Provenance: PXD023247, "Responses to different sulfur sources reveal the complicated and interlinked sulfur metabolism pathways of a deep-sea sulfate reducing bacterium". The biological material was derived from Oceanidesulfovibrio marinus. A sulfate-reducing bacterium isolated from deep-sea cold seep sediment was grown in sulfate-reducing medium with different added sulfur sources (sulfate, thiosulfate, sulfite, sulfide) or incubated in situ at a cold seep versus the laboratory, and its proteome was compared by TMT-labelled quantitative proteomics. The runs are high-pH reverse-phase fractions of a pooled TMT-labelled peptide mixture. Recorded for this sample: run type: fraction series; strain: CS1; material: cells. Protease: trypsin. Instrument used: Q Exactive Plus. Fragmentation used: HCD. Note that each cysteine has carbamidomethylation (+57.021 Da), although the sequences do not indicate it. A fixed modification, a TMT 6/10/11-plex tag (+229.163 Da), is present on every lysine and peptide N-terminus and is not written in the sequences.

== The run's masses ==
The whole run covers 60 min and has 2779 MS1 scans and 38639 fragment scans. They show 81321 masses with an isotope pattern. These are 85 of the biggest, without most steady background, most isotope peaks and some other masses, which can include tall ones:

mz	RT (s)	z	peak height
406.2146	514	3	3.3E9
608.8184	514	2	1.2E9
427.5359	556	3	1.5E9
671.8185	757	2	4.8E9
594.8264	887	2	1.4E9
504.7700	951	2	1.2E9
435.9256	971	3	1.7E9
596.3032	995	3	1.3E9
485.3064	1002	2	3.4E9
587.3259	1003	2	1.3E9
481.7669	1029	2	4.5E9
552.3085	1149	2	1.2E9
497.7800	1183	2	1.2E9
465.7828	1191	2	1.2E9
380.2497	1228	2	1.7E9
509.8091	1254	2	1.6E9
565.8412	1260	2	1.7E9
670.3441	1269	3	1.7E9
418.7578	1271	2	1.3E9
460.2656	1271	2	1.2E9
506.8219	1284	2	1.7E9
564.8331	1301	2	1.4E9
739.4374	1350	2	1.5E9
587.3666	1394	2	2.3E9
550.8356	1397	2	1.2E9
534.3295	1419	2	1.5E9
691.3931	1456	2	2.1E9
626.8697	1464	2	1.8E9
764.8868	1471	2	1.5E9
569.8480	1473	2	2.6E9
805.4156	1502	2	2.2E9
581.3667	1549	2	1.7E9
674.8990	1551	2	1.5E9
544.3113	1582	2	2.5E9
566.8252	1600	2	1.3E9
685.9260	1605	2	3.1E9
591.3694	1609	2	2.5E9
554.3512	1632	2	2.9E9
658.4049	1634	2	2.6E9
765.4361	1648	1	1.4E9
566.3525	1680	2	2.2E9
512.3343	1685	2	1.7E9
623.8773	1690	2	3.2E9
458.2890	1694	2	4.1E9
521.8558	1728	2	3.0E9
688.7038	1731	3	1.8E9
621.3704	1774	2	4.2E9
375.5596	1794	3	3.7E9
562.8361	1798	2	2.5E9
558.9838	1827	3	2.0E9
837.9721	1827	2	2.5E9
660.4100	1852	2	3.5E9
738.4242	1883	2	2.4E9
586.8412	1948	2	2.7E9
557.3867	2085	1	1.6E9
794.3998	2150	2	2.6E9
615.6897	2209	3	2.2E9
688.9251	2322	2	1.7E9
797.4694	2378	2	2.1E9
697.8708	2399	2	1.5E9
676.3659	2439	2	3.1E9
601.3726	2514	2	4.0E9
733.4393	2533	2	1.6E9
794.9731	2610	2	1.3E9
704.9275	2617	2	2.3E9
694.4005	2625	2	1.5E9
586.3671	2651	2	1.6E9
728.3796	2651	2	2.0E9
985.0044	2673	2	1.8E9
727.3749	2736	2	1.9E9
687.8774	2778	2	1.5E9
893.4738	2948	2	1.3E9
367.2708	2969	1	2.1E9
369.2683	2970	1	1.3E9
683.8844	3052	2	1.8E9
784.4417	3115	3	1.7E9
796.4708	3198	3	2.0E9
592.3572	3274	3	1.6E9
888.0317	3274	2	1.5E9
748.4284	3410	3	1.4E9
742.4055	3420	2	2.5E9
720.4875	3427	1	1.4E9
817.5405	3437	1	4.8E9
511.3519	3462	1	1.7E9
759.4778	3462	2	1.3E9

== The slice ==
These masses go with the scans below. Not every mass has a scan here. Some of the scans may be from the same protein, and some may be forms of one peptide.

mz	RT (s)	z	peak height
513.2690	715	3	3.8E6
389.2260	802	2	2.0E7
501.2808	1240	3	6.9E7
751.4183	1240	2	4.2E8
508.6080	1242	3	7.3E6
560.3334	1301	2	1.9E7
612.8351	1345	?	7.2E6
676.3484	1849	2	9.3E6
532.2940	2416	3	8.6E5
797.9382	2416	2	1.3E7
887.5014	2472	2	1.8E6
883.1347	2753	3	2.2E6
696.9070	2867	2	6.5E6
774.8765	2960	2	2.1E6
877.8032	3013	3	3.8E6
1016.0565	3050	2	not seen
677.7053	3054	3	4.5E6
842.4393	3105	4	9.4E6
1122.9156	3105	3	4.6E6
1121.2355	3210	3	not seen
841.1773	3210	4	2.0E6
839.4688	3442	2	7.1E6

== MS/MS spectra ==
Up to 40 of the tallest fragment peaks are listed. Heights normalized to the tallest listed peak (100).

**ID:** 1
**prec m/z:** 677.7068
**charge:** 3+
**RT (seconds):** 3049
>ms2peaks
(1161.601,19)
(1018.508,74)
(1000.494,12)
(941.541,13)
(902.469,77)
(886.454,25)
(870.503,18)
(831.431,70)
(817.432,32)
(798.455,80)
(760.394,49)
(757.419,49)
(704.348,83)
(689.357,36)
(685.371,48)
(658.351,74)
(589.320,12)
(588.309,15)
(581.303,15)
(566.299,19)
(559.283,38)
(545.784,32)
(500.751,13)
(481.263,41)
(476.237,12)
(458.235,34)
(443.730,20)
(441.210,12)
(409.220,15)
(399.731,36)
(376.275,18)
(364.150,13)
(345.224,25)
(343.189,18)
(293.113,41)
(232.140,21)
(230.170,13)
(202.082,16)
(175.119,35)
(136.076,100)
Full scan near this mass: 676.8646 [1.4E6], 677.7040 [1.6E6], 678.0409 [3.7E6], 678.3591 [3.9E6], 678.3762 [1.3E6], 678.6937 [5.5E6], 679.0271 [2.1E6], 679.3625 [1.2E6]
Candidate: TPEQLYEALVVTPEGR
Estimated confidence: very high
Lower-ranked matches: none
Annotation: 136.076 [imm. Y], 175.119 [y1], 230.170 [whole tag], 232.140 [y2], 364.150 [int(YEA)], 441.210 [y4-NH3], 458.235 [y4], 559.283 [y5], 658.351 [y6], 685.371 [b4], 757.419 [y7], 798.455 [b5], 870.503 [y8], 941.541 [y9], 1161.601 [b8]

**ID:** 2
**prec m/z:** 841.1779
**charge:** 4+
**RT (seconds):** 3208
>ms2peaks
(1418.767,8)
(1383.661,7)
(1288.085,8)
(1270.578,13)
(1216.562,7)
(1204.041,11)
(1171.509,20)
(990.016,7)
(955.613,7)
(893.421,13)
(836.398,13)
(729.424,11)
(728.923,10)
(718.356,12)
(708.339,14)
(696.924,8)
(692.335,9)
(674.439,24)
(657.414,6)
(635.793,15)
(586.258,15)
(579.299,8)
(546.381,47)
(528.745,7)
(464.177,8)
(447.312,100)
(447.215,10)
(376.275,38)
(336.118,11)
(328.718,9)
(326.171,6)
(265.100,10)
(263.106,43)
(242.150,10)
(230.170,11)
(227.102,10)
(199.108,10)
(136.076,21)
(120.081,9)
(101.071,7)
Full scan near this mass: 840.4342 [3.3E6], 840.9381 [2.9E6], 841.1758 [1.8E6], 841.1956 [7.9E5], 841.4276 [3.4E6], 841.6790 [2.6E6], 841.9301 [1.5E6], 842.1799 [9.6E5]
Candidate: DYAEQGYDVIFATTFGHM(ox)DPALQVAK
Estimated confidence: very high
Lower-ranked matches: none
Annotation: 101.071 [imm. Q], 120.081 [imm. F], 136.076 [imm. Y], 230.170 [whole tag], 242.150 [int(LQ)], 336.118 [int(GYD)], 376.275 [y1], 447.312 [y2], 464.177 [int(QGYD)], 546.381 [y3], 579.299 [b3], 657.414 [y4-NH3], 674.439 [y4], 708.339 [b4], 836.398 [b5], 893.421 [b6], 955.613 [y7], 990.016 [y16^2], 1171.509 [b8], 1204.041 [b19^2], 1270.578 [b9], 1288.085 [b21^2], 1383.661 [b10]

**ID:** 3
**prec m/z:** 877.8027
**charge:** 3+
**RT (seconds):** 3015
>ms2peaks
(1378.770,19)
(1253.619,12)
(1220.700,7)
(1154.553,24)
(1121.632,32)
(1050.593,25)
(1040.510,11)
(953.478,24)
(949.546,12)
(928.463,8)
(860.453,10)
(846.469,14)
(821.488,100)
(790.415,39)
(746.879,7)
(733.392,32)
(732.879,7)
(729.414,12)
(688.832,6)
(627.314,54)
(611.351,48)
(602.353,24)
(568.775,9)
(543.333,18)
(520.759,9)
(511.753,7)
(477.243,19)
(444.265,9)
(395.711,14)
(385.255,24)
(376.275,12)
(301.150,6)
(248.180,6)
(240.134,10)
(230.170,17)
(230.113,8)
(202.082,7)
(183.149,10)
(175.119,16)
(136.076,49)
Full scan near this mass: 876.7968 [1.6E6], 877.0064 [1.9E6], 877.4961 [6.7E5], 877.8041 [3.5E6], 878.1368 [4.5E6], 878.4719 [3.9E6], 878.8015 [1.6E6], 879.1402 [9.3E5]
Candidate: MAGLMGYSNVGTVATQPIPEPIR
Estimated confidence: very high
Lower-ranked matches: none
Annotation: 136.076 [imm. Y], 175.119 [y1], 202.082 [int(SN)], 230.113 [int(TQ)], 230.170 [whole tag], 301.150 [int(SNV)], 385.255 [y3], 602.353 [b4], 611.351 [y5], 733.392 [b5], 790.415 [b6], 821.488 [y7], 949.546 [y8], 953.478 [b7], 1040.510 [b8], 1050.593 [y9], 1121.632 [y10], 1154.553 [b9], 1220.700 [y11], 1253.619 [b10], 1378.770 [y13]

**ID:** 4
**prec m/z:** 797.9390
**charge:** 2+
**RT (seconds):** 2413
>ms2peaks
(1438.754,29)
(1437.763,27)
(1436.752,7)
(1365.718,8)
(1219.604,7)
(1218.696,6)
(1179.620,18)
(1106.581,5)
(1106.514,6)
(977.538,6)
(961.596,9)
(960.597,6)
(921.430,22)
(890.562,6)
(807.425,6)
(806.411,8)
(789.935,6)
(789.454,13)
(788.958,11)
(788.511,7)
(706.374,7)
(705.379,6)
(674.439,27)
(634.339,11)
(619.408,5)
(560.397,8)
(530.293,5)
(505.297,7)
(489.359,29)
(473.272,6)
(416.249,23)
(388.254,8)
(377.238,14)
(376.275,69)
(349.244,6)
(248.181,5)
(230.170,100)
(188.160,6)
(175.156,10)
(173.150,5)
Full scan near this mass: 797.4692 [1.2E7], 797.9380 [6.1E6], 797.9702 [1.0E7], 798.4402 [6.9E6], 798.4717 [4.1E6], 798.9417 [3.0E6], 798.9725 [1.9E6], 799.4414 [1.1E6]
Candidate: WGGFEDNAIK
Estimated confidence: very high
Lower-ranked matches: none
Annotation: 230.170 [whole tag], 376.275 [y1], 388.254 [a1], 416.249 [b1], 473.272 [b2], 489.359 [y2], 530.293 [b3], 560.397 [y3], 674.439 [y4], 806.411 [b5], 921.430 [b6], 1106.514 [b8], 1179.620 [y9], 1219.604 [b9]

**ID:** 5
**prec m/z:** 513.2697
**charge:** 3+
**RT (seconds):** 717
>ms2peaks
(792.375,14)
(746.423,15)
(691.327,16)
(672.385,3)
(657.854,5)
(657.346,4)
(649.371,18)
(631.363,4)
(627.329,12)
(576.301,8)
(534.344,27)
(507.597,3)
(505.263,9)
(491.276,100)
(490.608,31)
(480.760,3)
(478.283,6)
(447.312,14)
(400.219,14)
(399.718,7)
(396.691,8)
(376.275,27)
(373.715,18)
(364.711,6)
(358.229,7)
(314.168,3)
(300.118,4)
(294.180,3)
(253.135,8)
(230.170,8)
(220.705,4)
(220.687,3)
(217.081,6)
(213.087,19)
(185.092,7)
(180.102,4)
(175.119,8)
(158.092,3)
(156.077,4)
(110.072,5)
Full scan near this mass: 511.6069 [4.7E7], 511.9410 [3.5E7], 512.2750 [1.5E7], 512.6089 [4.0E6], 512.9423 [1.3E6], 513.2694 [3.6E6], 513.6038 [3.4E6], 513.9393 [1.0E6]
Candidate: QM(ox)ADTPDSAK
Estimated confidence: very high
Lower-ranked matches: none
Annotation: 230.170 [whole tag], 300.118 [int(PDS)], 358.229 [b1], 364.711 [y5-H2O^2], 373.715 [y5^2], 376.275 [y1], 447.312 [y2], 505.263 [b2], 507.597 [p-NH3^3], 534.344 [y3], 576.301 [b3], 627.329 [b4-CH4SO], 631.363 [y4-H2O], 649.371 [y4], 691.327 [b4], 746.423 [y5], 792.375 [b5]

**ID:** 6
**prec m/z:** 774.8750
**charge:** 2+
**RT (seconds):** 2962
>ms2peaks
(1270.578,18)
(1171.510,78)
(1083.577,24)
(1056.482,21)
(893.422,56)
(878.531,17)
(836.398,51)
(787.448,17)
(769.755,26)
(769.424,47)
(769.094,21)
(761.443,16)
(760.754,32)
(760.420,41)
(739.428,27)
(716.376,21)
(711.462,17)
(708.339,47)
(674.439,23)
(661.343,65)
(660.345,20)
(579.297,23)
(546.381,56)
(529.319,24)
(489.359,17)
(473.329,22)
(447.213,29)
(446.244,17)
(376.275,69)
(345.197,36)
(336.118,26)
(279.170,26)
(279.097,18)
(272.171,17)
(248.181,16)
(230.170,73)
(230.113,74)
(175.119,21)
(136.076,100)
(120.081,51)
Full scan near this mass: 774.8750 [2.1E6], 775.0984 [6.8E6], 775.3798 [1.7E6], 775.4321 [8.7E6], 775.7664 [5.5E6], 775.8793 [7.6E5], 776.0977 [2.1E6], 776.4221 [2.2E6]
Relative to scan 2, the neutral mass is about 1812.95 Da lighter. Shared peaks include scan 2's b3, b4, b5, b6, b8 and b9.
Candidate: DYAEQGYDVIF
Estimated confidence: very high
Lower-ranked matches: none
Annotation: 120.081 [imm. F], 136.076 [imm. Y], 230.170 [whole tag], 279.170 [y2], 336.118 [int(GYD)], 345.197 [b1], 579.297 [b3], 708.339 [b4], 836.398 [b5], 893.422 [b6], 1056.482 [b7], 1171.510 [b8], 1270.578 [b9]

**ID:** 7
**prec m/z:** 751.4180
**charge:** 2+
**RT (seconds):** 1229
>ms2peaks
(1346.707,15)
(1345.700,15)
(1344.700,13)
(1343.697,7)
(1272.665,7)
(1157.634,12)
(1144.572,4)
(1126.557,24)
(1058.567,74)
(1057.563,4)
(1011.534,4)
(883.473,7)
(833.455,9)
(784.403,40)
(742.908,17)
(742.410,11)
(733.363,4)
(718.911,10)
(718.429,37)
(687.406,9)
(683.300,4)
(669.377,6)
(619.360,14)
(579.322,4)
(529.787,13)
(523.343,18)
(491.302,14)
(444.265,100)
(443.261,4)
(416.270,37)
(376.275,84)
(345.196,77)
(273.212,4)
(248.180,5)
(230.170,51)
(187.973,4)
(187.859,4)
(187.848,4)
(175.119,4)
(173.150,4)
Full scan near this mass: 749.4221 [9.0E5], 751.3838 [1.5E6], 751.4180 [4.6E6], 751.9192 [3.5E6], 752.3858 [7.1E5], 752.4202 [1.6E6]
Candidate: DVPQDVQDK
Estimated confidence: very high
Lower-ranked matches: none
Annotation: 230.170 [whole tag], 345.196 [b1], 376.275 [y1], 416.270 [a2], 444.265 [b2], 491.302 [y2], 529.787 [y7^2], 579.322 [y8^2], 619.360 [y3], 669.377 [b4], 683.300 [int(PQDVQD)], 718.429 [y4], 742.410 [p-H2O^2], 742.908 [p-NH3^2], 784.403 [b5], 833.455 [y5], 883.473 [b6], 1011.534 [b7], 1058.567 [y7], 1126.557 [b8], 1157.634 [y8]

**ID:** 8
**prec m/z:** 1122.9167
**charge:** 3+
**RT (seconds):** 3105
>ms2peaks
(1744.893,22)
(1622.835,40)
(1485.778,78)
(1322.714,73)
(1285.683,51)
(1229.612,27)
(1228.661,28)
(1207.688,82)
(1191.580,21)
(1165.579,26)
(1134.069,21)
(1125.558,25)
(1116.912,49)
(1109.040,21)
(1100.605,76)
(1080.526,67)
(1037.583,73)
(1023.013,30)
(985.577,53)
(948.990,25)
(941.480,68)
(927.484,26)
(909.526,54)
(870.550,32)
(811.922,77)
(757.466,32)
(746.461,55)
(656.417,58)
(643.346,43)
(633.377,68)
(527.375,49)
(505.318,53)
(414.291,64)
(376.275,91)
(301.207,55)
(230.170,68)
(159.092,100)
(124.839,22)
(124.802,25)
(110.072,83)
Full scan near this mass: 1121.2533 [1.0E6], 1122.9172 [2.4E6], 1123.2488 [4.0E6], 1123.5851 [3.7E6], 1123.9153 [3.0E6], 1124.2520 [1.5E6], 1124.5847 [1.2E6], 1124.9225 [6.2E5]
Candidate: ALLETIDDQGWTTAHYDGIQYLQEK
Estimated confidence: very high
Lower-ranked matches: none
Annotation: 110.072 [imm. H], 159.092 [imm. W], 230.170 [whole tag], 301.207 [b1], 376.275 [y1], 414.291 [b2], 505.318 [y2], 527.375 [b3], 633.377 [y3], 656.417 [b4], 746.461 [y4], 757.466 [b5], 811.922 [y11^2], 870.550 [b6], 909.526 [y5], 941.480 [b15^2], 985.577 [b7], 1023.013 [b16^2], 1037.583 [y6], 1080.526 [b17^2], 1100.605 [b8], 1109.040 [b18^2], 1116.912 [p-H2O^3], 1125.558 [y17-NH3^2], 1134.069 [y17^2], 1165.579 [b19^2], 1191.580 [y18^2], 1207.688 [y8], 1228.661 [b9], 1229.612 [b20^2], 1285.683 [b10], 1322.714 [y9], 1485.778 [y10], 1622.835 [y11], 1744.893 [b14]

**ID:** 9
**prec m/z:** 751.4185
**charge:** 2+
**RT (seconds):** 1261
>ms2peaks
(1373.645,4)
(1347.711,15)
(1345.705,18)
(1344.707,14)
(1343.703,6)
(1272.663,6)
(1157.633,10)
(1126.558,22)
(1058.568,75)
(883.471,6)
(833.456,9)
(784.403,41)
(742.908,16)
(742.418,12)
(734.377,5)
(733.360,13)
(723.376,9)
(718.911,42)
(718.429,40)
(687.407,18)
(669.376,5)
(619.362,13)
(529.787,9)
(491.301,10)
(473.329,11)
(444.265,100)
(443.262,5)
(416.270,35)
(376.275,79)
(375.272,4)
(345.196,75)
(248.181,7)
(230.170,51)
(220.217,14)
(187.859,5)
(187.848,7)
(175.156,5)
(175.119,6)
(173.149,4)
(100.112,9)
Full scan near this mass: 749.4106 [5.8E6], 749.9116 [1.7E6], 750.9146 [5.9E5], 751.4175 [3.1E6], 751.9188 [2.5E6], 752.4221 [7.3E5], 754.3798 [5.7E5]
The same precursor as scan 7. Shared peaks include that scan's y1, y2, y3, y4, y5, y7, y7^2 and y8.
Candidate: DVPQDVQDK
Estimated confidence: very high
Lower-ranked matches: none
Annotation: 230.170 [whole tag], 345.196 [b1], 376.275 [y1], 416.270 [a2], 444.265 [b2], 491.301 [y2], 529.787 [y7^2], 619.362 [y3], 669.376 [b4], 718.429 [y4], 742.908 [p-NH3^2], 784.403 [b5], 833.456 [y5], 883.471 [b6], 1058.568 [y7], 1126.558 [b8], 1157.633 [y8]

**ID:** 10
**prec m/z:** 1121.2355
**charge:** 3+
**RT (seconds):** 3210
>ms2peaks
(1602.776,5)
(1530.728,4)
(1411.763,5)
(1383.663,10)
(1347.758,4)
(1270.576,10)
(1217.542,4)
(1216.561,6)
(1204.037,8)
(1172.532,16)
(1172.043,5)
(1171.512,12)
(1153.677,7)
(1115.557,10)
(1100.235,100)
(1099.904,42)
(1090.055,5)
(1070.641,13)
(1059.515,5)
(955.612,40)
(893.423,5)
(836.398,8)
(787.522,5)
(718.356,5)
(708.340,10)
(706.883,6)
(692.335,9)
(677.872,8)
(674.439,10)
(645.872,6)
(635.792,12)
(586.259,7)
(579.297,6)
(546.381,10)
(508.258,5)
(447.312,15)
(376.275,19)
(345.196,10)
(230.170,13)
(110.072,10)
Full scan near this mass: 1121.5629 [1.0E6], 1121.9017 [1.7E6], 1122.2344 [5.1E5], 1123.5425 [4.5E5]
Same neutral mass as scan 2, at another charge and at about the same time. The peaks in common include scan 2's b9, b10, b19^2, y1, y2, y3, y4 and y7.
Candidate: DYAEQGYDVIFATTFGHM(ox)DPALQVAK
Estimated confidence: very high
Lower-ranked matches: none
Annotation: 110.072 [imm. H], 230.170 [whole tag], 345.196 [b1], 376.275 [y1], 447.312 [y2], 508.258 [b2], 546.381 [y3], 579.297 [b3], 645.872 [y10-CH4SO^2], 674.439 [y4], 677.872 [y10^2], 708.340 [b4], 787.522 [y5], 836.398 [b5], 893.423 [b6], 955.612 [y7], 1070.641 [y8], 1099.904 [p-CH4SO^3], 1100.235 [p-CH4SO^3 isotope], 1115.557 [p-NH3^3], 1153.677 [y9-CH4SO], 1171.512 [b8], 1204.037 [b19^2], 1270.576 [b9], 1347.758 [y11-CH4SO], 1383.663 [b10], 1411.763 [y11], 1530.728 [b11]

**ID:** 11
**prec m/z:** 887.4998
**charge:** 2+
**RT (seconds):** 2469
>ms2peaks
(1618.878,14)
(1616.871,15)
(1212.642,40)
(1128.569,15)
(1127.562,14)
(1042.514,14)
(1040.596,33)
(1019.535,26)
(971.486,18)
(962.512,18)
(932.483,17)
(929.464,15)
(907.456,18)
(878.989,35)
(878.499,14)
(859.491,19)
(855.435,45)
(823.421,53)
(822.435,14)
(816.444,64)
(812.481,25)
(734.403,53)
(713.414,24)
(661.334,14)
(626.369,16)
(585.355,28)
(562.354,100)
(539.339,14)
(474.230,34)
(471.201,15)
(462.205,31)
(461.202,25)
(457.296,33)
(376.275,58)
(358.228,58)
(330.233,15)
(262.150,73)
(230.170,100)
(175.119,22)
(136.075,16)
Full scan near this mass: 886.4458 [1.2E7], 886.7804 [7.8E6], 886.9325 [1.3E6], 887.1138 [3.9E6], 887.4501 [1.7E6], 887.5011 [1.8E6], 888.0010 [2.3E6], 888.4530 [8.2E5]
Candidate: QVQQVLDGDWK
Estimated confidence: very high
Lower-ranked matches: none
Annotation: 230.170 [whole tag], 330.233 [a1], 358.228 [b1], 376.275 [y1], 457.296 [b2], 562.354 [y2], 585.355 [b3], 713.414 [b4], 734.403 [y4], 812.481 [b5], 878.499 [p-H2O^2], 878.989 [p-NH3^2], 962.512 [y6], 1040.596 [b7], 1212.642 [b9]

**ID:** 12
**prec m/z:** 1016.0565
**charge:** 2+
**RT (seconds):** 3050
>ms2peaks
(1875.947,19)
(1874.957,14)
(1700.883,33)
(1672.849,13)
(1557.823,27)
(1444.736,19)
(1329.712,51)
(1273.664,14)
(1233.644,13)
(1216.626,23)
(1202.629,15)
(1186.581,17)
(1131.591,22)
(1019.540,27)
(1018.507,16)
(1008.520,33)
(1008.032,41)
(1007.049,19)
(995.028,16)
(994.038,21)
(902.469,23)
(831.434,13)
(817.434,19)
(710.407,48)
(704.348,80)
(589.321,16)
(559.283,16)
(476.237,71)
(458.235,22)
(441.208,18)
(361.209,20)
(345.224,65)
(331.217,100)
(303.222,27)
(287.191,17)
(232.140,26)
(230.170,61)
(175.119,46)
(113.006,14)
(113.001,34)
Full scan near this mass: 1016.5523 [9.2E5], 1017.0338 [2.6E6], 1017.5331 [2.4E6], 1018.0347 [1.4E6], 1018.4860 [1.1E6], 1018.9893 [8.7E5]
The same neutral mass as scan 1, at another charge and at about the same time. Shared peaks include scan 1's y1, y2, y4 and y5.
Candidate: TPEQLYEALVVTPEGR
Estimated confidence: high
Lower-ranked matches: none
Annotation: 175.119 [y1], 230.170 [whole tag], 232.140 [y2], 303.222 [a1], 331.217 [b1], 441.208 [y4-NH3], 458.235 [y4], 559.283 [y5], 1007.049 [p-H2O^2], 1216.626 [y11-NH3], 1233.644 [y11], 1329.712 [y12-NH3], 1700.883 [y15]

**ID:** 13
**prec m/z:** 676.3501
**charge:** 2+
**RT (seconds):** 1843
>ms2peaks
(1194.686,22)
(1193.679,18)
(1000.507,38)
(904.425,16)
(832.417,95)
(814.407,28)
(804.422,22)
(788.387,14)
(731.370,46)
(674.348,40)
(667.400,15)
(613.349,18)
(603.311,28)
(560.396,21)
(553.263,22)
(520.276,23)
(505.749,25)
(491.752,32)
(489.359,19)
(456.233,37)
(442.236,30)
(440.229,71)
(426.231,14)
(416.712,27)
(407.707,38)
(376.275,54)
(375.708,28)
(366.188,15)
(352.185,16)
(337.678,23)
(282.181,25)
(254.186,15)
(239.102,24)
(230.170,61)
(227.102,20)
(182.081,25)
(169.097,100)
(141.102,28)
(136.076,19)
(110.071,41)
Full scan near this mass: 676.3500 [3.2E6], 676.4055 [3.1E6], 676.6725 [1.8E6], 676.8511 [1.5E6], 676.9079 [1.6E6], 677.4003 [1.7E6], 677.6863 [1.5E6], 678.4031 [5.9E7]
Candidate: AACAAGTPAIGY
Estimated confidence: very high
Lower-ranked matches: none
Annotation: 136.076 [imm. Y], 182.081 [y1], 230.170 [whole tag], 239.102 [y2], 282.181 [int(PAI)], 352.185 [y3], 520.276 [y5], 603.311 [b4], 674.348 [b5], 731.370 [b6], 804.422 [a7], 814.407 [b7-H2O], 832.417 [b7], 1000.507 [b9]

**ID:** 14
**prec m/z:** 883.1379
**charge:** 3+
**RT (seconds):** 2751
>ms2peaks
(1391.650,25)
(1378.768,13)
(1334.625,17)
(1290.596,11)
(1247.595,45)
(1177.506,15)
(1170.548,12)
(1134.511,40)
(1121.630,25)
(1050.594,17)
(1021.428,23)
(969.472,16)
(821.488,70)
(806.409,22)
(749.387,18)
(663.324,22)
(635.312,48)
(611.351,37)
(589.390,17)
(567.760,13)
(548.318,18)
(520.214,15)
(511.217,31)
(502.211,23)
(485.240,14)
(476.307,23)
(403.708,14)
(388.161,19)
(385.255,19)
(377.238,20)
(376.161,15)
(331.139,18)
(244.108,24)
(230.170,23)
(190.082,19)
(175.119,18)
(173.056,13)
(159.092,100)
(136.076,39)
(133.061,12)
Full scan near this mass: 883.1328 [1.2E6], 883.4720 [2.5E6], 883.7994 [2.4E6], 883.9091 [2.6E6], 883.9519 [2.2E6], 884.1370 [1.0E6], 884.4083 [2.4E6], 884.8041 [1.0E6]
Candidate: M(ox)AGLMGYSNVGTVATQPIPEPIR
Estimated confidence: low
Lower-ranked matches: MAGLM(ox)GYSNVGTVATQPIPEPIR - low
Annotation (top candidate): 136.076 [imm. Y], 175.119 [y1], 230.170 [whole tag], 385.255 [y3], 611.351 [y5], 749.387 [b5], 806.409 [b6], 821.488 [y7], 969.472 [b7], 1050.594 [y9], 1121.630 [y10], 1170.548 [b9], 1378.768 [y13]

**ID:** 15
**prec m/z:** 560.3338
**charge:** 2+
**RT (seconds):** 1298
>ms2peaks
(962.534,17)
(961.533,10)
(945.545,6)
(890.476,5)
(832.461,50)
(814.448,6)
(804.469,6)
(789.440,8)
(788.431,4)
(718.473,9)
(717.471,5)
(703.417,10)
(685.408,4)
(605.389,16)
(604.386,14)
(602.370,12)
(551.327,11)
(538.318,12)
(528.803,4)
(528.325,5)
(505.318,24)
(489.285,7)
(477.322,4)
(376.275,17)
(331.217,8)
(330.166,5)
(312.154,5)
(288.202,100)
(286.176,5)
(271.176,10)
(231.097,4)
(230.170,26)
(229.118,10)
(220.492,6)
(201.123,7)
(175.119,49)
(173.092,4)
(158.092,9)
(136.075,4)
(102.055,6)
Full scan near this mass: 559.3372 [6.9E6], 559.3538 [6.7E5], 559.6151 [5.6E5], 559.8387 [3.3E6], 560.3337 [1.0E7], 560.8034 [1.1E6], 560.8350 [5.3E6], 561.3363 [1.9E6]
Candidate: TTGITEIR
Estimated confidence: very high
Lower-ranked matches: none
Annotation: 102.055 [imm. E], 158.092 [y1-NH3], 175.119 [y1], 230.170 [whole tag], 231.097 [int(TE)], 271.176 [y2-NH3], 288.202 [y2], 331.217 [b1], 489.285 [b3], 551.327 [p-H2O^2], 602.370 [b4], 685.408 [b5-H2O], 703.417 [b5], 789.440 [y7], 804.469 [a6], 814.448 [b6-H2O], 832.461 [b6], 945.545 [b7]

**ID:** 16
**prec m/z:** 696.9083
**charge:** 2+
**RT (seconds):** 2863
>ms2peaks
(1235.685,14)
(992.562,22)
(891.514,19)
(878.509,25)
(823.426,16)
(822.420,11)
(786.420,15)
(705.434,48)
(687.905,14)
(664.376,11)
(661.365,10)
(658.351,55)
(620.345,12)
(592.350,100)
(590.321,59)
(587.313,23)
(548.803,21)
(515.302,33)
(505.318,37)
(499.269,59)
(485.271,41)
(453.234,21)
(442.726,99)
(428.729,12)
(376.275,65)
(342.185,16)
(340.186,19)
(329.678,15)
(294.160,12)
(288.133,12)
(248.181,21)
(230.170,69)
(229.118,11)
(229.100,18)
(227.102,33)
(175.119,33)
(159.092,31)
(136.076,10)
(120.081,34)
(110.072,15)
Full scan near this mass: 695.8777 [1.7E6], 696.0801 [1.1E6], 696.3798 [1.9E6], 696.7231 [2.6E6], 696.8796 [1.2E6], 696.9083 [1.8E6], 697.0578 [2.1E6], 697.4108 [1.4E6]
Candidate: no confident match

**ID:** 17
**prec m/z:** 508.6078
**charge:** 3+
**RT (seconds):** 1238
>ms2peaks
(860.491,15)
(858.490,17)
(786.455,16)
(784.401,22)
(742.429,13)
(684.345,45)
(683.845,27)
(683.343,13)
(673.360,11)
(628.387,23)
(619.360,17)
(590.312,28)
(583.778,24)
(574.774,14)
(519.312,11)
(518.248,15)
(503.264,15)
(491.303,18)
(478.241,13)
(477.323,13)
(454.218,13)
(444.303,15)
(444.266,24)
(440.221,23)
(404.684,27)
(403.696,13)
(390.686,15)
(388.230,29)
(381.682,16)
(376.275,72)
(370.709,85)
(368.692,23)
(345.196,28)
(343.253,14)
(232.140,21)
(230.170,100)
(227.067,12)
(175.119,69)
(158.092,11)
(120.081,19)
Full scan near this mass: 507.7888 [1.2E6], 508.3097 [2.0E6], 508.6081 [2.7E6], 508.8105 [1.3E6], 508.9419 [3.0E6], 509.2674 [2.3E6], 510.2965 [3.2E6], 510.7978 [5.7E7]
Candidate: unknown

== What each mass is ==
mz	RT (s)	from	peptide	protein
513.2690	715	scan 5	QM(ox)ADTPDSAK	BMP family ABC transporter substrate-binding protein (A0ABX6NJ83)
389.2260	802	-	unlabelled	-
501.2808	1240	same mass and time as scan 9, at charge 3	DVPQDVQDK	BMP family ABC transporter substrate-binding protein (A0ABX6NJ83)
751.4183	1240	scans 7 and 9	DVPQDVQDK	BMP family ABC transporter substrate-binding protein (A0ABX6NJ83)
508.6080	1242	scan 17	unlabelled	-
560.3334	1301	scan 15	TTGITEIR	Efflux RND transporter permease subunit (A0ABX6NFZ6)
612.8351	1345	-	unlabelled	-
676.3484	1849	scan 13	AACAAGTPAIGY	BMP family ABC transporter substrate-binding protein (A0ABX6NJ83)
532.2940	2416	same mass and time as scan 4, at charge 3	WGGFEDNAIK	BMP family ABC transporter substrate-binding protein (A0ABX6NJ83)
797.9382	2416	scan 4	WGGFEDNAIK	BMP family ABC transporter substrate-binding protein (A0ABX6NJ83)
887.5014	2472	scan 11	QVQQVLDGDWK	BMP family ABC transporter substrate-binding protein (A0ABX6NJ83)
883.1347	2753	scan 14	M(ox)AGLMGYSNVGTVATQPIPEPIR (site uncertain)	BMP family ABC transporter substrate-binding protein (A0ABX6NJ83)
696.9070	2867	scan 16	unlabelled	-
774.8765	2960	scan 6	DYAEQGYDVIF	BMP family ABC transporter substrate-binding protein (A0ABX6NJ83)
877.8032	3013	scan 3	MAGLMGYSNVGTVATQPIPEPIR	BMP family ABC transporter substrate-binding protein (A0ABX6NJ83)
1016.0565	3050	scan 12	TPEQLYEALVVTPEGR	Efflux RND transporter permease subunit (A0ABX6NFZ6)
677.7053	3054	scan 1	TPEQLYEALVVTPEGR	Efflux RND transporter permease subunit (A0ABX6NFZ6)
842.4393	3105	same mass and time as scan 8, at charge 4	ALLETIDDQGWTTAHYDGIQYLQEK	BMP family ABC transporter substrate-binding protein (A0ABX6NJ83)
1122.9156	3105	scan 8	ALLETIDDQGWTTAHYDGIQYLQEK	BMP family ABC transporter substrate-binding protein (A0ABX6NJ83)
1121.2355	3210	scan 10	DYAEQGYDVIFATTFGHM(ox)DPALQVAK	BMP family ABC transporter substrate-binding protein (A0ABX6NJ83)
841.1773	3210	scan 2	DYAEQGYDVIFATTFGHM(ox)DPALQVAK	BMP family ABC transporter substrate-binding protein (A0ABX6NJ83)
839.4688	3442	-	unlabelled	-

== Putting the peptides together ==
- Scans 1, 12 and 15: 2 peptides of Efflux RND transporter permease subunit (E8L03_08480, A0ABX6NFZ6). These scans cover residues 778-793 and 806-813 of its 1060 residues.
- Scans 2, 3, 4, 5, 6, 7, 8, 9, 10, 11, 13 and 14: 9 peptides of BMP family ABC transporter substrate-binding protein (E8L03_18100, A0ABX6NJ83). These scans cover residues 38-62, 87-112, 148-170, 227-248, 275-285, 290-299 and 306-314 of its 370 residues.